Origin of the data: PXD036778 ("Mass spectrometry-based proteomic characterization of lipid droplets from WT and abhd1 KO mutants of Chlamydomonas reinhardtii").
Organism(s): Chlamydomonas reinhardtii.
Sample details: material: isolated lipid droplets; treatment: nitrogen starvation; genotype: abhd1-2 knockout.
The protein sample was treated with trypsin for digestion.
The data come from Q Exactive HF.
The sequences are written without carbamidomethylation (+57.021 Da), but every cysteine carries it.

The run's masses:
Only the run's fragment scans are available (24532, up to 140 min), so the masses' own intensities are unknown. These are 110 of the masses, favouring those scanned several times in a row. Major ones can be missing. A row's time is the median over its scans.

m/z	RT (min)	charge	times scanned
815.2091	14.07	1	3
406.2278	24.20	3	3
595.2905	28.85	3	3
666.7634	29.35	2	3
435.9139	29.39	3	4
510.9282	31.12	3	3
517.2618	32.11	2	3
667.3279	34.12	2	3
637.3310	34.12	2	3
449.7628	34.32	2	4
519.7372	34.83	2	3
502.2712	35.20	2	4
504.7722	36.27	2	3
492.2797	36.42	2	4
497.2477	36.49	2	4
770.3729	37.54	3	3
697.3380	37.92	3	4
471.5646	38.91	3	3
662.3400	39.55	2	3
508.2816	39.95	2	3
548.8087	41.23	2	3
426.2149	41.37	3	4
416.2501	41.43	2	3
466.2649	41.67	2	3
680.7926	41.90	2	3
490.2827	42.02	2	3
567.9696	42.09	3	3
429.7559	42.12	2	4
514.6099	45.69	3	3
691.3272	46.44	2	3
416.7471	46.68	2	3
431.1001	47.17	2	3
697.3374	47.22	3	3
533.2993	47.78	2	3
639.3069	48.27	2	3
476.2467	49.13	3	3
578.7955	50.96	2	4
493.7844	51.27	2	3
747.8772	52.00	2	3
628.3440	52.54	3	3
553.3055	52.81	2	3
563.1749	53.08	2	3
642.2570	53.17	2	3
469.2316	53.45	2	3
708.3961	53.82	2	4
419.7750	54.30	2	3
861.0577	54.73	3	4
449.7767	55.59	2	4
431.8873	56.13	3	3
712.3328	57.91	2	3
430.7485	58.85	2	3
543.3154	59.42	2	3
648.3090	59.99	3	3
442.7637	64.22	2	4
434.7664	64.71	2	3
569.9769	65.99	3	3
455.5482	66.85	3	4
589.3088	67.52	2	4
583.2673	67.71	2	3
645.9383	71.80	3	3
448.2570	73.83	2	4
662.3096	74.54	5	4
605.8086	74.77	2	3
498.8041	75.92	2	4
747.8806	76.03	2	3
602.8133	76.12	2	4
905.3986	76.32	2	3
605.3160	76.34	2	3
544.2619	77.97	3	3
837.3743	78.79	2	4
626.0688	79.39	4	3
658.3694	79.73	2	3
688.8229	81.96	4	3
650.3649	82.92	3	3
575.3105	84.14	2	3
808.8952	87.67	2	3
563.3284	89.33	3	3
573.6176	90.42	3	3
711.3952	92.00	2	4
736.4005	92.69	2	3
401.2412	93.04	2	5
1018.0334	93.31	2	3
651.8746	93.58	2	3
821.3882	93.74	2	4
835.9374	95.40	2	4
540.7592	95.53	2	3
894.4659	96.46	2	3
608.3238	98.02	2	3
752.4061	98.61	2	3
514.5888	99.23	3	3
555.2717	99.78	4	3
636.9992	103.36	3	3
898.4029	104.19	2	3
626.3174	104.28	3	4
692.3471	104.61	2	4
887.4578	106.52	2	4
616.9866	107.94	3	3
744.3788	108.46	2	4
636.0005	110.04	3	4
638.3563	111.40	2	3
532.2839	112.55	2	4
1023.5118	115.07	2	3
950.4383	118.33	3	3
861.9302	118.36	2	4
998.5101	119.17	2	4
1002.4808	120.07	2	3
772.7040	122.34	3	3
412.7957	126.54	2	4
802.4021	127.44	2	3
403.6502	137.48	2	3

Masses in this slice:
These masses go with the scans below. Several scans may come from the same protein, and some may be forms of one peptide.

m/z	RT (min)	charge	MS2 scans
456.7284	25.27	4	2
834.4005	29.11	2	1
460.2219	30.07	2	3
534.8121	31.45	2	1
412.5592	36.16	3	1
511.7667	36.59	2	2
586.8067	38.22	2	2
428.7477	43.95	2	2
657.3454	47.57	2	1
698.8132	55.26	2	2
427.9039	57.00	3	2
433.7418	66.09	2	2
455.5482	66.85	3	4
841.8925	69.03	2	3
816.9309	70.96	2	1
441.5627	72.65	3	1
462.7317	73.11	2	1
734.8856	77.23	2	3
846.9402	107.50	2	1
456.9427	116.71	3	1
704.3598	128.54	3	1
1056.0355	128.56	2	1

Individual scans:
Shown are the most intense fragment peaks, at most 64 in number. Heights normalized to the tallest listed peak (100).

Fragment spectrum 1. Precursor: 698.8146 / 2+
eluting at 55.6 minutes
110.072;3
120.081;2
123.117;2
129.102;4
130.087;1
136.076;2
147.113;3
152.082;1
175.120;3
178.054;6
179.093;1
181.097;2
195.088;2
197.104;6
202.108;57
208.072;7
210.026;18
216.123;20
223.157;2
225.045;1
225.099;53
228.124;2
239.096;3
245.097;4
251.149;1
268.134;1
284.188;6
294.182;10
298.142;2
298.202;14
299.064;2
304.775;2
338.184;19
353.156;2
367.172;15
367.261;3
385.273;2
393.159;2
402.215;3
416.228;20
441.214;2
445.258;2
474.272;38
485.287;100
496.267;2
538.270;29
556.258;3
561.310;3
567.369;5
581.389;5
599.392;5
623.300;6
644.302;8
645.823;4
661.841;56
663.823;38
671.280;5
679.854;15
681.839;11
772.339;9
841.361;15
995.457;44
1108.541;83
Candidates:
* SHIW[+31.9898]DTSPM[+15.9949]FK (prob. 0.90)
What each peak is:
110.072;3 immonium H
120.081;2 immonium F
123.117;2 unknown
129.102;4 y(1)-H2O
130.087;1 y(1)-NH3
136.076;2 unknown
147.113;3 y(1)
152.082;1 unknown
175.120;3 unknown
178.054;6 unknown
179.093;1 unknown
181.097;2 unknown
195.088;2 unknown
197.104;6 a(2)
202.108;57 unknown
208.072;7 unknown
210.026;18 unknown
216.123;20 unknown
223.157;2 unknown
225.045;1 unknown
225.099;53 b(2)
228.124;2 unknown
239.096;3 unknown
245.097;4 unknown
251.149;1 unknown
268.134;1 unknown
284.188;6 unknown
294.182;10 y(2)
298.142;2 unknown
298.202;14 unknown
299.064;2 unknown
304.775;2 unknown
338.184;19 b(3)
353.156;2 unknown
367.172;15 unknown
367.261;3 unknown
385.273;2 unknown
393.159;2 unknown
402.215;3 unknown
416.228;20 unknown
441.214;2 y(3)
445.258;2 unknown
474.272;38 y(4)-CH4SO
485.287;100 unknown
496.267;2 unknown
538.270;29 y(4)
556.258;3 b(4)
561.310;3 unknown
567.369;5 unknown
581.389;5 unknown
599.392;5 unknown
623.300;6 unknown
644.302;8 unknown
645.823;4 unknown
661.841;56 unknown
663.823;38 unknown
671.280;5 b(5)
679.854;15 unknown
681.839;11 unknown
772.339;9 unknown
841.361;15 unknown
995.457;44 unknown
1108.541;83 unknown

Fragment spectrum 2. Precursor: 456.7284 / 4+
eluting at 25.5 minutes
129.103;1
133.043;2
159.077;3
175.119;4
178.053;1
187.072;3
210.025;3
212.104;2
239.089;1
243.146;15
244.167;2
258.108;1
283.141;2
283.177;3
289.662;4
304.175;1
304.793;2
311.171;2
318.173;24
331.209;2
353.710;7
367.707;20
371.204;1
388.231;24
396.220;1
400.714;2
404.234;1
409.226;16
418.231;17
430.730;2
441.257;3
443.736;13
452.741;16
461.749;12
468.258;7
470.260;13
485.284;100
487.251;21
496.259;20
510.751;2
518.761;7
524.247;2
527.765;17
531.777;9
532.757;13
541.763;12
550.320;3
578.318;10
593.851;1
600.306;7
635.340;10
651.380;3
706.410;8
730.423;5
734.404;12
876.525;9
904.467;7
Candidates:
* RLGNHGVTSCAADPGGVR (prob. 0.99)
What each peak is:
129.103;1 unknown
133.043;2 immonium C(cam)
159.077;3 int(AD-CO)
175.119;4 y(1)
178.053;1 unknown
187.072;3 int(AD)
210.025;3 unknown
212.104;2 int(PGG)
239.089;1 unknown
243.146;15 y(5)++
244.167;2 unknown
258.108;1 int(AAD)
283.141;2 unknown
283.177;3 unknown
289.662;4 b(5)++
304.175;1 unknown
304.793;2 unknown
311.171;2 int(PGGV)
318.173;24 b(6)++
331.209;2 y(3)
353.710;7 unknown
367.707;20 b(7)++
371.204;1 y(4)-NH3
388.231;24 y(4)
396.220;1 unknown
400.714;2 unknown
404.234;1 unknown
409.226;16 b(8)-H2O++
418.231;17 b(8)++
430.730;2 unknown
441.257;3 b(4)
443.736;13 unknown
452.741;16 b(9)-H2O++
461.749;12 b(9)++
468.258;7 y(5)-NH3
470.260;13 unknown
485.284;100 y(5)
487.251;21 unknown
496.259;20 unknown
510.751;2 unknown
518.761;7 unknown
524.247;2 unknown
527.765;17 unknown
531.777;9 unknown
532.757;13 b(10)-H2O++
541.763;12 b(10)++
550.320;3 a(5)
578.318;10 b(5)
593.851;1 unknown
600.306;7 y(6)
635.340;10 b(6)
651.380;3 unknown
706.410;8 a(7)
730.423;5 unknown
734.404;12 b(7)
876.525;9 unknown
904.467;7 unknown

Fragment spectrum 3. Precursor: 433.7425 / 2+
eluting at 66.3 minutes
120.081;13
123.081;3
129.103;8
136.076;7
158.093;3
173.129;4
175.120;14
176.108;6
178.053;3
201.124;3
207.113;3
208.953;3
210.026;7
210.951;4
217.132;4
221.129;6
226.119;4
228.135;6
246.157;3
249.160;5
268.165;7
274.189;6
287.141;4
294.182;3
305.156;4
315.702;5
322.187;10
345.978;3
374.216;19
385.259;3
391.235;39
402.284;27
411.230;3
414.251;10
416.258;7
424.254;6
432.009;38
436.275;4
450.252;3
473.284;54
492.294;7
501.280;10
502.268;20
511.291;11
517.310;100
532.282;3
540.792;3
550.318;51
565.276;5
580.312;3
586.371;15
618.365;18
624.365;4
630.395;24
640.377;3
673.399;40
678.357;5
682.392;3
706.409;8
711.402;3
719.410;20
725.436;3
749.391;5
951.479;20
Candidates:
* FTVQPFK (prob. 0.90)
What each peak is:
120.081;13 immonium F
123.081;3 unknown
129.103;8 y(1)-H2O
136.076;7 unknown
158.093;3 unknown
173.129;4 unknown
175.120;14 unknown
176.108;6 unknown
178.053;3 unknown
201.124;3 unknown
207.113;3 unknown
208.953;3 unknown
210.026;7 unknown
210.951;4 unknown
217.132;4 unknown
221.129;6 a(2)
226.119;4 unknown
228.135;6 unknown
246.157;3 unknown
249.160;5 unknown
268.165;7 unknown
274.189;6 unknown
287.141;4 unknown
294.182;3 y(2)
305.156;4 unknown
315.702;5 unknown
322.187;10 unknown
345.978;3 unknown
374.216;19 unknown
385.259;3 unknown
391.235;39 y(3)
402.284;27 unknown
411.230;3 unknown
414.251;10 unknown
416.258;7 unknown
424.254;6 unknown
432.009;38 unknown
436.275;4 unknown
450.252;3 unknown
473.284;54 unknown
492.294;7 unknown
501.280;10 y(4)-H2O
502.268;20 y(4)-NH3
511.291;11 unknown
517.310;100 unknown
532.282;3 unknown
540.792;3 unknown
550.318;51 unknown
565.276;5 unknown
580.312;3 unknown
586.371;15 unknown
618.365;18 y(5)
624.365;4 unknown
630.395;24 unknown
640.377;3 unknown
673.399;40 unknown
678.357;5 unknown
682.392;3 unknown
706.409;8 unknown
711.402;3 unknown
719.410;20 y(6)
725.436;3 unknown
749.391;5 unknown
951.479;20 unknown

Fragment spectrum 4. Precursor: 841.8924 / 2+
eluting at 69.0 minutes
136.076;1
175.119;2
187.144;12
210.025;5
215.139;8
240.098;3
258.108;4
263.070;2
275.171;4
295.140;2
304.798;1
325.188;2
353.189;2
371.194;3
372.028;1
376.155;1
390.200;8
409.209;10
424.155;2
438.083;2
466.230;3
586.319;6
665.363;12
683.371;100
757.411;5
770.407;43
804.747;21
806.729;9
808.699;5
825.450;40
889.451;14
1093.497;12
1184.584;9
Candidates:
* TIIDM[+15.9949]CYSPPVDGAK (prob. 0.99)
What each peak is:
136.076;1 immonium Y
175.119;2 unknown
187.144;12 a(2)
210.025;5 unknown
215.139;8 b(2)
240.098;3 unknown
258.108;4 unknown
263.070;2 int(DM[+15.9949])
275.171;4 y(3)
295.140;2 unknown
304.798;1 unknown
325.188;2 unknown
353.189;2 unknown
371.194;3 unknown
372.028;1 unknown
376.155;1 int(IDM[+15.9949])
390.200;8 y(4)
409.209;10 int(PPVD)
424.155;2 unknown
438.083;2 unknown
466.230;3 int(PPVDG)
586.319;6 y(6)
665.363;12 y(7)-H2O
683.371;100 y(7)
757.411;5 unknown
770.407;43 y(8)
804.747;21 unknown
806.729;9 unknown
808.699;5 unknown
825.450;40 unknown
889.451;14 unknown
1093.497;12 y(10)
1184.584;9 unknown

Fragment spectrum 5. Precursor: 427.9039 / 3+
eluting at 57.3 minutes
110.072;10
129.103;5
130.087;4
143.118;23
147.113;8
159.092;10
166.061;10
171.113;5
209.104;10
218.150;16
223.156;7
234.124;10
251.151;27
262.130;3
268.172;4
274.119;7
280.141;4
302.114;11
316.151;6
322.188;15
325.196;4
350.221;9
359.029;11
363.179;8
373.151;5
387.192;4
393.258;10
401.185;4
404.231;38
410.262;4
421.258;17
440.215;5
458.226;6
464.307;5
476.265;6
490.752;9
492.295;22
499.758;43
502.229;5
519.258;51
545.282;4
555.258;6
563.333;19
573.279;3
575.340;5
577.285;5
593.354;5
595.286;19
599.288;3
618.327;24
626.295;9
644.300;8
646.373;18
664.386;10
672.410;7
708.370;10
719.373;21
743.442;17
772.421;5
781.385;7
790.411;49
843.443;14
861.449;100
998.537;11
Candidates:
* AVIHAATVDWAK (prob. 0.99)
What each peak is:
110.072;10 immonium H
129.103;5 y(1)-H2O
130.087;4 y(1)-NH3
143.118;23 a(2)
147.113;8 y(1)
159.092;10 immonium W
166.061;10 unknown
171.113;5 b(2)
209.104;10 int(HA)
218.150;16 y(2)
223.156;7 int(IH-CO)
234.124;10 unknown
251.151;27 int(IH)
262.130;3 unknown
268.172;4 unknown
274.119;7 int(DW-CO)
280.141;4 int(HAA)
302.114;11 int(DW)
316.151;6 int(TVD)
322.188;15 int(IHA)
325.196;4 unknown
350.221;9 int(VIH)
359.029;11 unknown
363.179;8 unknown
373.151;5 int(DWA)
387.192;4 int(ATVD)
393.258;10 unknown
401.185;4 int(VDW)
404.231;38 y(3)
410.262;4 unknown
421.258;17 b(4)
440.215;5 unknown
458.226;6 unknown
464.307;5 unknown
476.265;6 unknown
490.752;9 y(9)-H2O++
492.295;22 b(5)
499.758;43 y(9)++
502.229;5 y(4)-NH3
519.258;51 y(4)
545.282;4 unknown
555.258;6 unknown
563.333;19 b(6)
573.279;3 unknown
575.340;5 unknown
577.285;5 unknown
593.354;5 unknown
595.286;19 unknown
599.288;3 unknown
618.327;24 y(5)
626.295;9 unknown
644.300;8 unknown
646.373;18 b(7)-H2O
664.386;10 b(7)
672.410;7 unknown
708.370;10 unknown
719.373;21 y(6)
743.442;17 unknown
772.421;5 unknown
781.385;7 unknown
790.411;49 y(7)
843.443;14 y(8)-H2O
861.449;100 y(8)
998.537;11 unknown

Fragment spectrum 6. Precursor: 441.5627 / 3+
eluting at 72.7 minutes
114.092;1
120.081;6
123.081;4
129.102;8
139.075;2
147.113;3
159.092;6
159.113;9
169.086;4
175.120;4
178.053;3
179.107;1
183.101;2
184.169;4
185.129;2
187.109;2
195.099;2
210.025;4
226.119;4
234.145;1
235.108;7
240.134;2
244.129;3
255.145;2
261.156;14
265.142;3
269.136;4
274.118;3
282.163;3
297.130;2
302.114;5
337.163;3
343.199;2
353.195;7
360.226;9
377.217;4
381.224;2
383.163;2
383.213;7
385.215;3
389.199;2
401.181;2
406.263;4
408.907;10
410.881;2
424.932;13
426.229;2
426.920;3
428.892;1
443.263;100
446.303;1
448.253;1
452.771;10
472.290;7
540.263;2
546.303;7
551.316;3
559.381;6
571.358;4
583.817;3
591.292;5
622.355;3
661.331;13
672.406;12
Candidates:
* SVKEFADWVNK (prob. 0.99)
What each peak is:
114.092;1 unknown
120.081;6 immonium F
123.081;4 unknown
129.102;8 y(1)-H2O
139.075;2 unknown
147.113;3 y(1)
159.092;6 immonium W
159.113;9 a(2)
169.086;4 unknown
175.120;4 unknown
178.053;3 unknown
179.107;1 unknown
183.101;2 unknown
184.169;4 unknown
185.129;2 unknown
187.109;2 b(2)
195.099;2 unknown
210.025;4 unknown
226.119;4 unknown
234.145;1 unknown
235.108;7 unknown
240.134;2 unknown
244.129;3 y(2)-NH3
255.145;2 unknown
261.156;14 y(2)
265.142;3 y(4)-NH3++
269.136;4 unknown
274.118;3 unknown
282.163;3 unknown
297.130;2 unknown
302.114;5 unknown
337.163;3 unknown
343.199;2 y(3)-NH3
353.195;7 unknown
360.226;9 y(3)
377.217;4 unknown
381.224;2 unknown
383.163;2 unknown
383.213;7 unknown
385.215;3 unknown
389.199;2 b(7)++
401.181;2 int(DWV)
406.263;4 unknown
408.907;10 unknown
410.881;2 unknown
424.932;13 unknown
426.229;2 b(4)-H2O
426.920;3 unknown
428.892;1 unknown
443.263;100 unknown
446.303;1 unknown
448.253;1 unknown
452.771;10 unknown
472.290;7 unknown
540.263;2 unknown
546.303;7 y(4)
551.316;3 unknown
559.381;6 unknown
571.358;4 unknown
583.817;3 unknown
591.292;5 unknown
622.355;3 unknown
661.331;13 y(5)
672.406;12 unknown

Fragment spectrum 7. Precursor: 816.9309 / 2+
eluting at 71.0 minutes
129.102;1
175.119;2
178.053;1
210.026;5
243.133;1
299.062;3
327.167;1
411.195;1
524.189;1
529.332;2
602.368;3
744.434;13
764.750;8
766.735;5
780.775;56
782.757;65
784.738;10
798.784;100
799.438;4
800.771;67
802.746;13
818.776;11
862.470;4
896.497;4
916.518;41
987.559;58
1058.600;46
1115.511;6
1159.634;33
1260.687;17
Candidates:
* VGSETTAATAAAAATIAR (prob. 0.90)
What each peak is:
129.102;1 a(2)
175.119;2 y(1)
178.053;1 unknown
210.026;5 unknown
243.133;1 unknown
299.062;3 unknown
327.167;1 unknown
411.195;1 unknown
524.189;1 unknown
529.332;2 unknown
602.368;3 y(6)
744.434;13 y(8)
764.750;8 unknown
766.735;5 unknown
780.775;56 unknown
782.757;65 unknown
784.738;10 unknown
798.784;100 unknown
799.438;4 unknown
800.771;67 unknown
802.746;13 unknown
818.776;11 unknown
862.470;4 unknown
896.497;4 unknown
916.518;41 y(10)
987.559;58 y(11)
1058.600;46 y(12)
1115.511;6 unknown
1159.634;33 y(13)
1260.687;17 y(14)

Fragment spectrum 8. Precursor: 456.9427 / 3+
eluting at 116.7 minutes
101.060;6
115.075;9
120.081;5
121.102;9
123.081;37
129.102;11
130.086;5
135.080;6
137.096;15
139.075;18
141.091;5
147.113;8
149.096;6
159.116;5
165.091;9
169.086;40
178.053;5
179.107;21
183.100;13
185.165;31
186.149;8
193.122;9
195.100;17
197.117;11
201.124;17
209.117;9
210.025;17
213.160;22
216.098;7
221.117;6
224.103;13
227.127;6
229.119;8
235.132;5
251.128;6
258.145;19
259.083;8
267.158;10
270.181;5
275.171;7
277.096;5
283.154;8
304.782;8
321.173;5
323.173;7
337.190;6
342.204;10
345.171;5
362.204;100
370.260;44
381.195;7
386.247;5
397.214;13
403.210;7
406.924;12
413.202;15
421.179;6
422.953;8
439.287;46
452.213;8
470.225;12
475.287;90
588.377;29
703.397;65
Candidates:
* LVVGPSLDLLSQK (prob. 0.99)
What each peak is:
101.060;6 unknown
115.075;9 unknown
120.081;5 unknown
121.102;9 unknown
123.081;37 unknown
129.102;11 y(1)-H2O
130.086;5 y(1)-NH3
135.080;6 unknown
137.096;15 unknown
139.075;18 unknown
141.091;5 unknown
147.113;8 y(1)
149.096;6 unknown
159.116;5 unknown
165.091;9 unknown
169.086;40 unknown
178.053;5 unknown
179.107;21 unknown
183.100;13 unknown
185.165;31 a(2)
186.149;8 unknown
193.122;9 unknown
195.100;17 unknown
197.117;11 unknown
201.124;17 unknown
209.117;9 unknown
210.025;17 unknown
213.160;22 b(2)
216.098;7 unknown
221.117;6 unknown
224.103;13 unknown
227.127;6 unknown
229.119;8 unknown
235.132;5 unknown
251.128;6 unknown
258.145;19 y(2)-NH3
259.083;8 unknown
267.158;10 unknown
270.181;5 unknown
275.171;7 y(2)
277.096;5 unknown
283.154;8 unknown
304.782;8 unknown
321.173;5 unknown
323.173;7 unknown
337.190;6 unknown
342.204;10 int(LDL)
345.171;5 unknown
362.204;100 y(3)
370.260;44 unknown
381.195;7 unknown
386.247;5 unknown
397.214;13 unknown
403.210;7 unknown
406.924;12 unknown
413.202;15 int(PSLD)
421.179;6 unknown
422.953;8 unknown
439.287;46 unknown
452.213;8 unknown
470.225;12 unknown
475.287;90 y(4)
588.377;29 y(5)
703.397;65 y(6)

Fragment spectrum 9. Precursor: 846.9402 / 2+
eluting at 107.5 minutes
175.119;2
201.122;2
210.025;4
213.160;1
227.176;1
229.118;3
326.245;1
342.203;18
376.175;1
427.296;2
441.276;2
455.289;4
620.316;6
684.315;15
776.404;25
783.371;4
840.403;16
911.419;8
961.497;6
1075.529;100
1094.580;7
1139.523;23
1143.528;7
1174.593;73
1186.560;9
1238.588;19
Candidates:
* LDILVNNAGVSFM[+15.9949]QR (prob. 0.99)
What each peak is:
175.119;2 y(1)
201.122;2 a(2)
210.025;4 unknown
213.160;1 unknown
227.176;1 unknown
229.118;3 b(2)
326.245;1 int(ILV)
342.203;18 b(3)
376.175;1 unknown
427.296;2 unknown
441.276;2 unknown
455.289;4 b(4)
620.316;6 y(5)-CH4SO
684.315;15 y(5)
776.404;25 y(7)-CH4SO
783.371;4 y(6)
840.403;16 y(7)
911.419;8 unknown
961.497;6 unknown
1075.529;100 y(10)-CH4SO
1094.580;7 unknown
1139.523;23 y(10)
1143.528;7 unknown
1174.593;73 y(11)-CH4SO
1186.560;9 unknown
1238.588;19 y(11)

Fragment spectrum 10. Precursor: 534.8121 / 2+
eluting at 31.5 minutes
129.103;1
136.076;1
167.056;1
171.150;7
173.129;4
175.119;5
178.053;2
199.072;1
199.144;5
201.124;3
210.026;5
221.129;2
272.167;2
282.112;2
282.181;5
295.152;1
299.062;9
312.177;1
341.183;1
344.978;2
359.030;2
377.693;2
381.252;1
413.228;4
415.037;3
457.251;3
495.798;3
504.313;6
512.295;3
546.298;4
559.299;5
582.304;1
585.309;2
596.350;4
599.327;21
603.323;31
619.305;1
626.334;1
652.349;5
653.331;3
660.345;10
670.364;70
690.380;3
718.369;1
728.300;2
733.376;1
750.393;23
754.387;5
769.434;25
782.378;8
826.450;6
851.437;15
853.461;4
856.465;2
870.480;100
Candidates:
* VVTVASVTHR (prob. 0.99)
What each peak is:
129.103;1 unknown
136.076;1 unknown
167.056;1 unknown
171.150;7 a(2)
173.129;4 int(VT-CO)
175.119;5 y(1)
178.053;2 unknown
199.072;1 unknown
199.144;5 b(2)
201.124;3 int(VT)
210.026;5 unknown
221.129;2 unknown
272.167;2 unknown
282.112;2 unknown
282.181;5 b(3)-H2O
295.152;1 y(2)-NH3
299.062;9 unknown
312.177;1 y(2)
341.183;1 unknown
344.978;2 unknown
359.030;2 unknown
377.693;2 unknown
381.252;1 b(4)-H2O
413.228;4 y(3)
415.037;3 unknown
457.251;3 unknown
495.798;3 unknown
504.313;6 unknown
512.295;3 y(4)
546.298;4 unknown
559.299;5 unknown
582.304;1 y(5)-NH3
585.309;2 unknown
596.350;4 unknown
599.327;21 y(5)
603.323;31 unknown
619.305;1 unknown
626.334;1 unknown
652.349;5 y(6)-H2O
653.331;3 unknown
660.345;10 unknown
670.364;70 y(6)
690.380;3 unknown
718.369;1 unknown
728.300;2 unknown
733.376;1 unknown
750.393;23 unknown
754.387;5 unknown
769.434;25 y(7)
782.378;8 unknown
826.450;6 unknown
851.437;15 unknown
853.461;4 y(8)-NH3
856.465;2 unknown
870.480;100 y(8)
Probably co-isolated: DTTFGGQVSR/2 at m/z 534.26, with y(5) 546.30, y(6) 603.32, y(7) 750.39, y(8) 851.44

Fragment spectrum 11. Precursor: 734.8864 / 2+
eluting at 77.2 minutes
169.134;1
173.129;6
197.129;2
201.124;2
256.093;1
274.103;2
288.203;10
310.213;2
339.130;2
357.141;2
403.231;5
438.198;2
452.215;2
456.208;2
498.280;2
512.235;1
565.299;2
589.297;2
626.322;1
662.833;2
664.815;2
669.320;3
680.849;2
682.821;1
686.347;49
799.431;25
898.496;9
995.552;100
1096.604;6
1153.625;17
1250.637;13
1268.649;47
Candidates:
* TVN[+0.9840]GTPVLPADDLR (prob. 0.99)
What each peak is:
169.134;1 int(PV-CO)
173.129;6 a(2)
197.129;2 int(PV)
201.124;2 b(2)
256.093;1 int(N[+0.9840]GT-H2O)
274.103;2 int(N[+0.9840]GT)
288.203;10 y(2)
310.213;2 int(PVL)
339.130;2 unknown
357.141;2 unknown
403.231;5 y(3)
438.198;2 unknown
452.215;2 unknown
456.208;2 b(5)-H2O
498.280;2 y(9)++
512.235;1 int(PADDL)
565.299;2 unknown
589.297;2 y(5)
626.322;1 unknown
662.833;2 unknown
664.815;2 unknown
669.320;3 y(6)-NH3
680.849;2 unknown
682.821;1 unknown
686.347;49 y(6)
799.431;25 y(7)
898.496;9 y(8)
995.552;100 y(9)
1096.604;6 y(10)
1153.625;17 y(11)
1250.637;13 y(12)-H2O
1268.649;47 y(12)

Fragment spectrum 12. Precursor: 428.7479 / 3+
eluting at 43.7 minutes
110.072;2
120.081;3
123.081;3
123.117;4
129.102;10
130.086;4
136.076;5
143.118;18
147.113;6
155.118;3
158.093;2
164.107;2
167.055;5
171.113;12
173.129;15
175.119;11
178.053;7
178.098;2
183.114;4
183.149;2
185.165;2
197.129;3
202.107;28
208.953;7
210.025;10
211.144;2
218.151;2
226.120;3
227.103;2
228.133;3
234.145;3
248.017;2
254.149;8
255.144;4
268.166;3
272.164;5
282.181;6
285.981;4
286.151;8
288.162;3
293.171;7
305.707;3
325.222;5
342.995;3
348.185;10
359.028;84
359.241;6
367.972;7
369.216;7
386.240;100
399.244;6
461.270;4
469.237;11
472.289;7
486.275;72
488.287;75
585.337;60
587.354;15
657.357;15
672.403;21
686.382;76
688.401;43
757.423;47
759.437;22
Candidates: unknown
Several fragments fit a peptide of similar m/z: GLTPELAR/2 at m/z 428.75, with b(2) 171.11, y(1) 175.12, y(3) 359.24, b(4) 369.22, y(4) 488.29, y(5) 585.34, y(6) 686.38

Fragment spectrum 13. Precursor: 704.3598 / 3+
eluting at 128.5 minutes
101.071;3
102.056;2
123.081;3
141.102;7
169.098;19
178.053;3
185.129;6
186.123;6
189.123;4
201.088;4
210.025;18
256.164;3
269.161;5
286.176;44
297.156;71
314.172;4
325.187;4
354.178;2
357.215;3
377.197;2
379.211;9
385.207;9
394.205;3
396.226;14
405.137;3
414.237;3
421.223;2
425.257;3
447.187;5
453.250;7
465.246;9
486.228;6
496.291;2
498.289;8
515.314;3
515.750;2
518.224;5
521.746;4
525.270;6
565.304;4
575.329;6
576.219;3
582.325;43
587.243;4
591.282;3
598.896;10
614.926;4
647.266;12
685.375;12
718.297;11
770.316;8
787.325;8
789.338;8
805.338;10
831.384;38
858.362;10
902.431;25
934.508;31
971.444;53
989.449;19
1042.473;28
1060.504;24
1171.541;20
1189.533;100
Candidates:
* LAAELW[+31.9898]DASAEIAGVPAQPAV (prob. 0.85)
What each peak is:
101.071;3 immonium Q
102.056;2 immonium E
123.081;3 unknown
141.102;7 int(PA-CO)
169.098;19 int(PA)
178.053;3 unknown
185.129;6 b(2)
186.123;6 unknown
189.123;4 y(2)
201.088;4 int(AE)
210.025;18 unknown
256.164;3 b(3)
269.161;5 unknown
286.176;44 y(3)
297.156;71 int(PAQ)
314.172;4 int(AEL)
325.187;4 int(AGVP)
354.178;2 unknown
357.215;3 a(4)
377.197;2 unknown
379.211;9 unknown
385.207;9 b(4)
394.205;3 int(PAQP)
396.226;14 y(4)-H2O
405.137;3 unknown
414.237;3 y(4)
421.223;2 unknown
425.257;3 unknown
447.187;5 int(LW[+31.9898]D)
453.250;7 unknown
465.246;9 int(PAQPA)
486.228;6 unknown
496.291;2 unknown
498.289;8 b(5)
515.314;3 unknown
515.750;2 unknown
518.224;5 int(LW[+31.9898]DA)
521.746;4 unknown
525.270;6 unknown
565.304;4 y(6)-NH3
575.329;6 unknown
576.219;3 unknown
582.325;43 y(6)
587.243;4 unknown
591.282;3 unknown
598.896;10 unknown
614.926;4 unknown
647.266;12 unknown
685.375;12 unknown
718.297;11 unknown
770.316;8 unknown
787.325;8 unknown
789.338;8 unknown
805.338;10 unknown
831.384;38 b(7)
858.362;10 unknown
902.431;25 b(8)
934.508;31 unknown
971.444;53 b(9)-H2O
989.449;19 b(9)
1042.473;28 b(10)-H2O
1060.504;24 b(10)
1171.541;20 b(11)-H2O
1189.533;100 b(11)

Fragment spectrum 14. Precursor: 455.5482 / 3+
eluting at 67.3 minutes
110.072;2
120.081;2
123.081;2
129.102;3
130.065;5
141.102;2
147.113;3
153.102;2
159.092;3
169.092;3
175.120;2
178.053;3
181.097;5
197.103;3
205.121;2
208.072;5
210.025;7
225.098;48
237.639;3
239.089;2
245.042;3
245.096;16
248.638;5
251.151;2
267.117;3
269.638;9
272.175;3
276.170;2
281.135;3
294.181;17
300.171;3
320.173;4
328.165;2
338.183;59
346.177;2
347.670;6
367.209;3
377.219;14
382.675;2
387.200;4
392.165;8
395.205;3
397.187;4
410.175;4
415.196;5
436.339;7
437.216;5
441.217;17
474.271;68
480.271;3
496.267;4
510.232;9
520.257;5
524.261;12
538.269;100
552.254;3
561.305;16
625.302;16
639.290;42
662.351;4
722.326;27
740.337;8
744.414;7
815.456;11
Relative to scan 1, the neutral mass is about 31.99 Da lighter. Shared peaks include that scan's b(2), b(3), y(1), y(2), y(3) and y(4). Moved by the same mass: that scan's b(4) to 524.26, b(5) to 639.29.
Candidates:
* SHIWDTSPM[+15.9949]FK (prob. 0.99)
What each peak is:
110.072;2 immonium H
120.081;2 immonium F
123.081;2 unknown
129.102;3 y(1)-H2O
130.065;5 unknown
141.102;2 unknown
147.113;3 y(1)
153.102;2 unknown
159.092;3 immonium W
169.092;3 unknown
175.120;2 unknown
178.053;3 unknown
181.097;5 unknown
197.103;3 a(2)
205.121;2 unknown
208.072;5 unknown
210.025;7 unknown
225.098;48 b(2)
237.639;3 y(4)-CH4SO++
239.089;2 unknown
245.042;3 unknown
245.096;16 int(PM[+15.9949])
248.638;5 unknown
251.151;2 int(HI)
267.117;3 unknown
269.638;9 y(4)++
272.175;3 int(IW-CO)
276.170;2 y(2)-H2O
281.135;3 unknown
294.181;17 y(2)
300.171;3 int(IW)
320.173;4 b(3)-H2O
328.165;2 unknown
338.183;59 b(3)
346.177;2 unknown
347.670;6 unknown
367.209;3 unknown
377.219;14 y(3)-CH4SO
382.675;2 unknown
387.200;4 unknown
392.165;8 int(PM[+15.9949]F)
395.205;3 unknown
397.187;4 unknown
410.175;4 unknown
415.196;5 int(IWD)
436.339;7 unknown
437.216;5 unknown
441.217;17 y(3)
474.271;68 y(4)-CH4SO
480.271;3 unknown
496.267;4 a(4)
510.232;9 unknown
520.257;5 y(4)-H2O
524.261;12 b(4)
538.269;100 y(4)
552.254;3 int(HIWD)
561.305;16 y(5)-CH4SO
625.302;16 y(5)
639.290;42 b(5)
662.351;4 y(6)-CH4SO
722.326;27 b(6)-H2O
740.337;8 b(6)
744.414;7 unknown
815.456;11 unknown

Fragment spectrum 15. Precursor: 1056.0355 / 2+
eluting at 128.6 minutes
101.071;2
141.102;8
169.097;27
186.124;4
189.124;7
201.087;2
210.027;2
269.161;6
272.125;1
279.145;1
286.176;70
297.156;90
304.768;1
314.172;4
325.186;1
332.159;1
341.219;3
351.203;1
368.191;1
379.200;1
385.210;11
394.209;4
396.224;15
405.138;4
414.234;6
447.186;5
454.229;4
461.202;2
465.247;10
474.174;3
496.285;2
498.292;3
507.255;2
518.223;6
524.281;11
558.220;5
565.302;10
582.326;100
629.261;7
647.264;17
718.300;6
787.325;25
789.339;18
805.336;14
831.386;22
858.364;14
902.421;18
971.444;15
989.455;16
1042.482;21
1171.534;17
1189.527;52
The same neutral mass as scan 13, in a different charge state and at about the same time. The peaks in common include scan 13's b(7), b(8), b(9), b(11), y(2), y(3), y(4) and y(6).
Candidates:
* LAAELW[+31.9898]DASAEIAGVPAQPAV (prob. 0.85)
What each peak is:
101.071;2 immonium Q
141.102;8 int(PA-CO)
169.097;27 int(PA)
186.124;4 unknown
189.124;7 y(2)
201.087;2 int(AE)
210.027;2 unknown
269.161;6 unknown
272.125;1 int(AAE)
279.145;1 unknown
286.176;70 y(3)
297.156;90 int(PAQ)
304.768;1 unknown
314.172;4 int(AEL)
325.186;1 int(AGVP)
332.159;1 int(LW[+31.9898])
341.219;3 int(IAGV)
351.203;1 unknown
368.191;1 int(AQPA)
379.200;1 unknown
385.210;11 b(4)
394.209;4 int(PAQP)
396.224;15 y(4)-H2O
405.138;4 int(W[+31.9898]DA)
414.234;6 y(4)
447.186;5 int(LW[+31.9898]D)
454.229;4 unknown
461.202;2 int(ELW[+31.9898])
465.247;10 int(PAQPA)
474.174;3 unknown
496.285;2 unknown
498.292;3 b(5)
507.255;2 unknown
518.223;6 int(LW[+31.9898]DA)
524.281;11 unknown
558.220;5 unknown
565.302;10 y(6)-NH3
582.326;100 y(6)
629.261;7 unknown
647.264;17 unknown
718.300;6 unknown
787.325;25 unknown
789.339;18 unknown
805.336;14 unknown
831.386;22 b(7)
858.364;14 unknown
902.421;18 b(8)
971.444;15 b(9)-H2O
989.455;16 b(9)
1042.482;21 b(10)-H2O
1171.534;17 b(11)-H2O
1189.527;52 b(11)

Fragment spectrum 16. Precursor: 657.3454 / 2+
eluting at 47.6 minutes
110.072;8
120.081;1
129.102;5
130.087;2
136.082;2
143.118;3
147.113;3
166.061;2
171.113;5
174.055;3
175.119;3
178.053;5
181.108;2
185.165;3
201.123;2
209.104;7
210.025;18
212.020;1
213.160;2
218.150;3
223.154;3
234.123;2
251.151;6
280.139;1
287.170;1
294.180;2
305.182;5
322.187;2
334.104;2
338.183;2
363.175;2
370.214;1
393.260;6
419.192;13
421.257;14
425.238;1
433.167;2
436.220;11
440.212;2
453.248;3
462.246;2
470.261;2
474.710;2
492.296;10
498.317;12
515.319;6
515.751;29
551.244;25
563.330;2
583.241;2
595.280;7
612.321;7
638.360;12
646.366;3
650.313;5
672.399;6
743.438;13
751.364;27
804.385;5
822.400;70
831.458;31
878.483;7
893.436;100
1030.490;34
Relative to scan 5, the neutral mass is about 31.99 Da heavier. The peaks in common include that scan's b(2), b(4), b(5), b(6), y(1) and y(2). Shifted by that mass: scan 5's y(3) to 436.22, y(4) to 551.24, y(5) to 650.31, y(6) to 751.36, y(7) to 822.40.
Candidates:
* AVIHAATVDW[+31.9898]AK (prob. 0.90)
What each peak is:
110.072;8 immonium H
120.081;1 unknown
129.102;5 y(1)-H2O
130.087;2 y(1)-NH3
136.082;2 unknown
143.118;3 a(2)
147.113;3 y(1)
166.061;2 unknown
171.113;5 b(2)
174.055;3 unknown
175.119;3 unknown
178.053;5 unknown
181.108;2 int(HA-CO)
185.165;3 int(VI-CO)
201.123;2 y(2)-NH3
209.104;7 int(HA)
210.025;18 unknown
212.020;1 unknown
213.160;2 int(VI)
218.150;3 y(2)
223.154;3 int(IH-CO)
234.123;2 unknown
251.151;6 int(IH)
280.139;1 int(HAA)
287.170;1 unknown
294.180;2 unknown
305.182;5 unknown
322.187;2 int(IHA)
334.104;2 int(DW[+31.9898])
338.183;2 unknown
363.175;2 unknown
370.214;1 unknown
393.260;6 a(4)
419.192;13 y(3)-NH3
421.257;14 b(4)
425.238;1 unknown
433.167;2 unknown
436.220;11 y(3)
440.212;2 unknown
453.248;3 unknown
462.246;2 unknown
470.261;2 unknown
474.710;2 unknown
492.296;10 b(5)
498.317;12 unknown
515.319;6 unknown
515.751;29 y(9)++
551.244;25 y(4)
563.330;2 b(6)
583.241;2 unknown
595.280;7 unknown
612.321;7 unknown
638.360;12 unknown
646.366;3 b(7)-H2O
650.313;5 y(5)
672.399;6 unknown
743.438;13 unknown
751.364;27 y(6)
804.385;5 y(7)-H2O
822.400;70 y(7)
831.458;31 unknown
878.483;7 b(9)
893.436;100 y(8)
1030.490;34 y(9)

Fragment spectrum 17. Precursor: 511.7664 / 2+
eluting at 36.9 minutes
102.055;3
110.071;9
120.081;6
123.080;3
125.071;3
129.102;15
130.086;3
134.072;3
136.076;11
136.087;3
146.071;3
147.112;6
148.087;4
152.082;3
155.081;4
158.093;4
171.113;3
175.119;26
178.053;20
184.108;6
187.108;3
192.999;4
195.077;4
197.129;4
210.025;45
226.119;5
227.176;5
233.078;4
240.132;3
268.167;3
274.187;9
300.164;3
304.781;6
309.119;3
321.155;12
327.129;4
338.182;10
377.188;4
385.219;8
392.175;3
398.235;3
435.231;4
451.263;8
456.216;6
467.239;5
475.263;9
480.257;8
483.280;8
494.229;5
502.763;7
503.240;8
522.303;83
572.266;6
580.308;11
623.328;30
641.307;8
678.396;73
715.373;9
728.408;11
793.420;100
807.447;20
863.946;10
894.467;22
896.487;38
Candidates:
* QTN[+0.9840]GVAIYR (prob. 0.99)
What each peak is:
102.055;3 unknown
110.071;9 unknown
120.081;6 unknown
123.080;3 unknown
125.071;3 unknown
129.102;15 unknown
130.086;3 unknown
134.072;3 unknown
136.076;11 immonium Y
136.087;3 unknown
146.071;3 unknown
147.112;6 unknown
148.087;4 unknown
152.082;3 unknown
155.081;4 unknown
158.093;4 y(1)-NH3
171.113;3 int(VA)
175.119;26 y(1)
178.053;20 unknown
184.108;6 unknown
187.108;3 unknown
192.999;4 unknown
195.077;4 unknown
197.129;4 unknown
210.025;45 unknown
226.119;5 unknown
227.176;5 unknown
233.078;4 unknown
240.132;3 unknown
268.167;3 unknown
274.187;9 unknown
300.164;3 unknown
304.781;6 unknown
309.119;3 unknown
321.155;12 y(2)-NH3
327.129;4 b(3)-H2O
338.182;10 y(2)
377.188;4 unknown
385.219;8 unknown
392.175;3 unknown
398.235;3 unknown
435.231;4 unknown
451.263;8 y(3)
456.216;6 unknown
467.239;5 unknown
475.263;9 unknown
480.257;8 unknown
483.280;8 unknown
494.229;5 unknown
502.763;7 precursor-H2O++
503.240;8 unknown
522.303;83 y(4)
572.266;6 b(6)
580.308;11 unknown
623.328;30 unknown
641.307;8 unknown
678.396;73 y(6)
715.373;9 unknown
728.408;11 unknown
793.420;100 y(7)
807.447;20 unknown
863.946;10 unknown
894.467;22 y(8)
896.487;38 unknown

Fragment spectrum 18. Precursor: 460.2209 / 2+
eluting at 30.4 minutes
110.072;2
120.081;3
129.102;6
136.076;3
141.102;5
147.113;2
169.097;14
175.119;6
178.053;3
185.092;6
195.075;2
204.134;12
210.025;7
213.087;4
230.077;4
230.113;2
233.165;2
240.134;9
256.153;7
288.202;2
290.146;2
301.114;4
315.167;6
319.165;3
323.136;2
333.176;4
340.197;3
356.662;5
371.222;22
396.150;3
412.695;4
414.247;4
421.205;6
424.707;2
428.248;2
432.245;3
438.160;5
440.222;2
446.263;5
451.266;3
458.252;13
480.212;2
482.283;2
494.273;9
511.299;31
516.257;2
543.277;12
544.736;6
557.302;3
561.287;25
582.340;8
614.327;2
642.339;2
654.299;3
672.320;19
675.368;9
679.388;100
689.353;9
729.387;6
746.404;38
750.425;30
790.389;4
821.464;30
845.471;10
Candidates:
* [+42.0106]-STQDLEGK (prob. 0.99)
What each peak is:
110.072;2 unknown
120.081;3 unknown
129.102;6 y(1)-H2O
136.076;3 unknown
141.102;5 unknown
147.113;2 y(1)
169.097;14 unknown
175.119;6 unknown
178.053;3 unknown
185.092;6 unknown
195.075;2 unknown
204.134;12 y(2)
210.025;7 unknown
213.087;4 b(2)-H2O
230.077;4 unknown
230.113;2 unknown
233.165;2 unknown
240.134;9 unknown
256.153;7 unknown
288.202;2 unknown
290.146;2 unknown
301.114;4 unknown
315.167;6 y(3)-H2O
319.165;3 unknown
323.136;2 unknown
333.176;4 y(3)
340.197;3 unknown
356.662;5 unknown
371.222;22 unknown
396.150;3 unknown
412.695;4 unknown
414.247;4 unknown
421.205;6 unknown
424.707;2 unknown
428.248;2 y(4)-H2O
432.245;3 unknown
438.160;5 unknown
440.222;2 unknown
446.263;5 y(4)
451.266;3 unknown
458.252;13 unknown
480.212;2 unknown
482.283;2 unknown
494.273;9 unknown
511.299;31 unknown
516.257;2 unknown
543.277;12 y(5)-H2O
544.736;6 unknown
557.302;3 unknown
561.287;25 y(5)
582.340;8 unknown
614.327;2 unknown
642.339;2 unknown
654.299;3 unknown
672.320;19 y(6)-NH3
675.368;9 unknown
679.388;100 unknown
689.353;9 y(6)
729.387;6 unknown
746.404;38 unknown
750.425;30 unknown
790.389;4 y(7)
821.464;30 unknown
845.471;10 unknown

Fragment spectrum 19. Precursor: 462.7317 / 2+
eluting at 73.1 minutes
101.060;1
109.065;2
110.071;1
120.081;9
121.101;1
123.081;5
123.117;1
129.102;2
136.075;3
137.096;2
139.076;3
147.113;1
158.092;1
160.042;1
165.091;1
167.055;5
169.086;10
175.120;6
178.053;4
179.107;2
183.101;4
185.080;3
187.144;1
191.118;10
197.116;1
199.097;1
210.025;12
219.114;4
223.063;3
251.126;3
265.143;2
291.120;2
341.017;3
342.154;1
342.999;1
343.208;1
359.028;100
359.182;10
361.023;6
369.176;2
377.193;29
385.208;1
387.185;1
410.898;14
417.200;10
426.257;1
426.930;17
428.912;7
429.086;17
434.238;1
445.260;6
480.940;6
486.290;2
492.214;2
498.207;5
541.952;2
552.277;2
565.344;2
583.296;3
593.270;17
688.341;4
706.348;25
Candidates:
* AFLTDW[+15.9949]R (prob. 0.90)
What each peak is:
101.060;1 unknown
109.065;2 unknown
110.071;1 unknown
120.081;9 immonium F
121.101;1 unknown
123.081;5 unknown
123.117;1 unknown
129.102;2 unknown
136.075;3 unknown
137.096;2 unknown
139.076;3 unknown
147.113;1 unknown
158.092;1 y(1)-NH3
160.042;1 unknown
165.091;1 unknown
167.055;5 unknown
169.086;10 unknown
175.120;6 y(1)
178.053;4 unknown
179.107;2 unknown
183.101;4 unknown
185.080;3 unknown
187.144;1 unknown
191.118;10 a(2)
197.116;1 unknown
199.097;1 unknown
210.025;12 unknown
219.114;4 b(2)
223.063;3 unknown
251.126;3 unknown
265.143;2 unknown
291.120;2 unknown
341.017;3 unknown
342.154;1 unknown
342.999;1 unknown
343.208;1 unknown
359.028;100 unknown
359.182;10 y(2)-H2O
361.023;6 unknown
369.176;2 unknown
377.193;29 y(2)
385.208;1 unknown
387.185;1 unknown
410.898;14 unknown
417.200;10 unknown
426.257;1 unknown
426.930;17 unknown
428.912;7 unknown
429.086;17 unknown
434.238;1 unknown
445.260;6 unknown
480.940;6 unknown
486.290;2 unknown
492.214;2 y(3)
498.207;5 unknown
541.952;2 unknown
552.277;2 unknown
565.344;2 unknown
583.296;3 unknown
593.270;17 y(4)
688.341;4 y(5)-H2O
706.348;25 y(5)

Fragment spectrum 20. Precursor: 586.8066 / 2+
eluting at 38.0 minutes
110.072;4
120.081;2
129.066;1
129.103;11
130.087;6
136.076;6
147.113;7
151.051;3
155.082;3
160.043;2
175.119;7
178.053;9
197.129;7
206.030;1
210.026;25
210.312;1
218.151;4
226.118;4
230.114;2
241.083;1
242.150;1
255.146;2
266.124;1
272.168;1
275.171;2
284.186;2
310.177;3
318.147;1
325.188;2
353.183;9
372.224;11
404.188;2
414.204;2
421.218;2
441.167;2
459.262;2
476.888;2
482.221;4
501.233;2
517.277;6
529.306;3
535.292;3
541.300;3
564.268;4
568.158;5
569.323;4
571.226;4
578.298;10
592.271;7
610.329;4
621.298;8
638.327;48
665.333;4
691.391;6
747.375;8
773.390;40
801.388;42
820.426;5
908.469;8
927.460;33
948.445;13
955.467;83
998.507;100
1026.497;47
Candidates:
* [-17.0265]-QIQERYPGAK (prob. 0.99)
What each peak is:
110.072;4 unknown
120.081;2 unknown
129.066;1 int(GA)
129.103;11 y(1)-H2O
130.087;6 y(1)-NH3
136.076;6 immonium Y
147.113;7 y(1)
151.051;3 unknown
155.082;3 int(PG)
160.043;2 unknown
175.119;7 unknown
178.053;9 unknown
197.129;7 a(2)
206.030;1 unknown
210.026;25 unknown
210.312;1 unknown
218.151;4 y(2)
226.118;4 int(PGA)
230.114;2 unknown
241.083;1 unknown
242.150;1 int(IQ)
255.146;2 unknown
266.124;1 unknown
272.168;1 unknown
275.171;2 y(3)
284.186;2 unknown
310.177;3 unknown
318.147;1 int(YPG)
325.188;2 a(3)
353.183;9 b(3)
372.224;11 y(4)
404.188;2 unknown
414.204;2 unknown
421.218;2 unknown
441.167;2 unknown
459.262;2 unknown
476.888;2 unknown
482.221;4 b(4)
501.233;2 unknown
517.277;6 unknown
529.306;3 unknown
535.292;3 y(5)
541.300;3 unknown
564.268;4 unknown
568.158;5 unknown
569.323;4 unknown
571.226;4 unknown
578.298;10 precursor-NH3++
592.271;7 unknown
610.329;4 a(5)
621.298;8 b(5)-NH3
638.327;48 b(5)
665.333;4 unknown
691.391;6 y(6)
747.375;8 unknown
773.390;40 a(6)
801.388;42 b(6)
820.426;5 y(7)
908.469;8 unknown
927.460;33 unknown
948.445;13 unknown
955.467;83 b(8)
998.507;100 a(9)
1026.497;47 b(9)

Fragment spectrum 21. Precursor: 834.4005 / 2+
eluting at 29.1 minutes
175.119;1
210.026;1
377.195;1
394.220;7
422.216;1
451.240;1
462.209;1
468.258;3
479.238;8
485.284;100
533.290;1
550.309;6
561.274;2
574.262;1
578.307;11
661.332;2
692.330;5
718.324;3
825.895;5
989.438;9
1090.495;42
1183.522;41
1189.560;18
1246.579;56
Relative to scan 2, the neutral mass is about 156.10 Da lighter. Shared peaks include that scan's y(1) and y(5). Moved by the same mass: that scan's b(5) to 422.22 (b(4) here), b(6) to 479.24 (b(5) here), b(7) to 578.31 (b(6) here).
Candidates:
* LGNHGVTSCAADPGGVR (prob. 0.90)
What each peak is:
175.119;1 y(1)
210.026;1 unknown
377.195;1 unknown
394.220;7 a(4)
422.216;1 b(4)
451.240;1 a(5)
462.209;1 b(5)-NH3
468.258;3 y(5)-NH3
479.238;8 b(5)
485.284;100 y(5)
533.290;1 unknown
550.309;6 a(6)
561.274;2 b(6)-NH3
574.262;1 unknown
578.307;11 b(6)
661.332;2 unknown
692.330;5 y(14)++
718.324;3 unknown
825.895;5 precursor-NH3++
989.438;9 y(10)
1090.495;42 y(11)
1183.522;41 b(12)
1189.560;18 y(12)
1246.579;56 y(13)

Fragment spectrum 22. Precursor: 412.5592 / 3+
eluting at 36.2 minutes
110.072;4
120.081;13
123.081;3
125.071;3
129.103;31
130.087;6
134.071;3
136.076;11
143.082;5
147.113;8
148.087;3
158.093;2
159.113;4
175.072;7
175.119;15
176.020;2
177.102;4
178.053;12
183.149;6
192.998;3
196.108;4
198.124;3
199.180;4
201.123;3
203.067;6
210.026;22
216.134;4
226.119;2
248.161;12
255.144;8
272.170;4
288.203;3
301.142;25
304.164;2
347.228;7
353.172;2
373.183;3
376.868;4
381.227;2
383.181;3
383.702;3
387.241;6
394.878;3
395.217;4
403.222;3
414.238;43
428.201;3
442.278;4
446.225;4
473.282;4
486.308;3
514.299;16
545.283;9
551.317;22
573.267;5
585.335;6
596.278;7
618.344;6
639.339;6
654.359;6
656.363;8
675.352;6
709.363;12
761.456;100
Candidates:
* SDGSKPIGFVTK (prob. 0.99)
What each peak is:
110.072;4 unknown
120.081;13 immonium F
123.081;3 unknown
125.071;3 unknown
129.103;31 y(1)-H2O
130.087;6 y(1)-NH3
134.071;3 unknown
136.076;11 unknown
143.082;5 unknown
147.113;8 y(1)
148.087;3 unknown
158.093;2 unknown
159.113;4 unknown
175.072;7 a(2)
175.119;15 unknown
176.020;2 unknown
177.102;4 unknown
178.053;12 unknown
183.149;6 unknown
192.998;3 unknown
196.108;4 unknown
198.124;3 unknown
199.180;4 unknown
201.123;3 unknown
203.067;6 b(2)
210.026;22 unknown
216.134;4 unknown
226.119;2 unknown
248.161;12 y(2)
255.144;8 unknown
272.170;4 unknown
288.203;3 unknown
301.142;25 unknown
304.164;2 int(GFV)
347.228;7 y(3)
353.172;2 unknown
373.183;3 unknown
376.868;4 unknown
381.227;2 y(7)++
383.181;3 unknown
383.702;3 unknown
387.241;6 unknown
394.878;3 unknown
395.217;4 unknown
403.222;3 unknown
414.238;43 unknown
428.201;3 unknown
442.278;4 unknown
446.225;4 unknown
473.282;4 unknown
486.308;3 unknown
514.299;16 int(PIGFV)
545.283;9 b(11)++
551.317;22 y(5)
573.267;5 unknown
585.335;6 unknown
596.278;7 unknown
618.344;6 unknown
639.339;6 unknown
654.359;6 unknown
656.363;8 unknown
675.352;6 unknown
709.363;12 unknown
761.456;100 y(7)

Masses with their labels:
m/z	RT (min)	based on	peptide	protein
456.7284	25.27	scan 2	RLGNHGVTSCAADPGGVR	Uncharacterized protein (A8ISA5)
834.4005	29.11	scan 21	LGNHGVTSCAADPGGVR	Uncharacterized protein (A8ISA5)
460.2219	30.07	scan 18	[+42.0106]-STQDLEGK	Uncharacterized protein (A8ISA5)
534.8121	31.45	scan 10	VVTVASVTHR	Uncharacterized protein (A8ISA5)
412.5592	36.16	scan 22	SDGSKPIGFVTK	Protein kinase domain-containing protein (A0A2K3CTS3)
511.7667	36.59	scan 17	QTN[+0.9840]GVAIYR	Protein ENHANCED DISEASE RESISTANCE 2 C-terminal domain-containing protein (A0A2K3CS36)
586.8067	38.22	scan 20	[-17.0265]-QIQERYPGAK	Uncharacterized protein (A8ISA5)
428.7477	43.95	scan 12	not assigned	-
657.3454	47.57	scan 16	AVIHAATVDW[+31.9898]AK	Uncharacterized protein (A8ISA5)
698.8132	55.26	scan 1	SHIW[+31.9898]DTSPM[+15.9949]FK	Uncharacterized protein (A8ISA5)
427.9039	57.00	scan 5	AVIHAATVDWAK	Uncharacterized protein (A8ISA5)
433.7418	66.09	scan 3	FTVQPFK	Protein ENHANCED DISEASE RESISTANCE 2 C-terminal domain-containing protein (A0A2K3CS36)
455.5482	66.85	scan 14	SHIWDTSPM[+15.9949]FK	Uncharacterized protein (A8ISA5)
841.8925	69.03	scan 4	TIIDM[+15.9949]CYSPPVDGAK	Uncharacterized protein (A8ISA5)
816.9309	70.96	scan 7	VGSETTAATAAAAATIAR	Protein ENHANCED DISEASE RESISTANCE 2 C-terminal domain-containing protein (A0A2K3CS36)
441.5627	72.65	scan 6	SVKEFADWVNK	Uncharacterized protein (A8ISA5)
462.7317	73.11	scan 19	AFLTDW[+15.9949]R	Uncharacterized protein (A8ISA5)
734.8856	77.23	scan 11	TVN[+0.9840]GTPVLPADDLR	Uncharacterized protein (A8ISA5)
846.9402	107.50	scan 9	LDILVNNAGVSFM[+15.9949]QR	Uncharacterized protein (A8ISA5)
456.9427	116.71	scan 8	LVVGPSLDLLSQK	Uncharacterized protein (A8ISA5)
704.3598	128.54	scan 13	LAAELW[+31.9898]DASAEIAGVPAQPAV	Uncharacterized protein (A8ISA5)
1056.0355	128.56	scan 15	LAAELW[+31.9898]DASAEIAGVPAQPAV	Uncharacterized protein (A8ISA5)

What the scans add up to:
- Scans 1, 2, 4, 5, 6, 8, 9, 10, 11, 13, 14, 15, 16, 18, 19, 20 and 21: 14 peptides of Uncharacterized protein (CHLRE_16g685400v5, A8ISA5). These scans cover residues 2-9, 51-84, 89-103, 139-148, 157-163, 184-212, 218-244, 248-261 and 335-355 of its 355 residues.
- Scans 3, 7 and 17: 3 peptides of Protein ENHANCED DISEASE RESISTANCE 2 C-terminal domain-containing protein (CHLRE_17g745697v5, A0A2K3CS36). These scans cover residues 300-308, 515-521 and 593-610 of its 925 residues.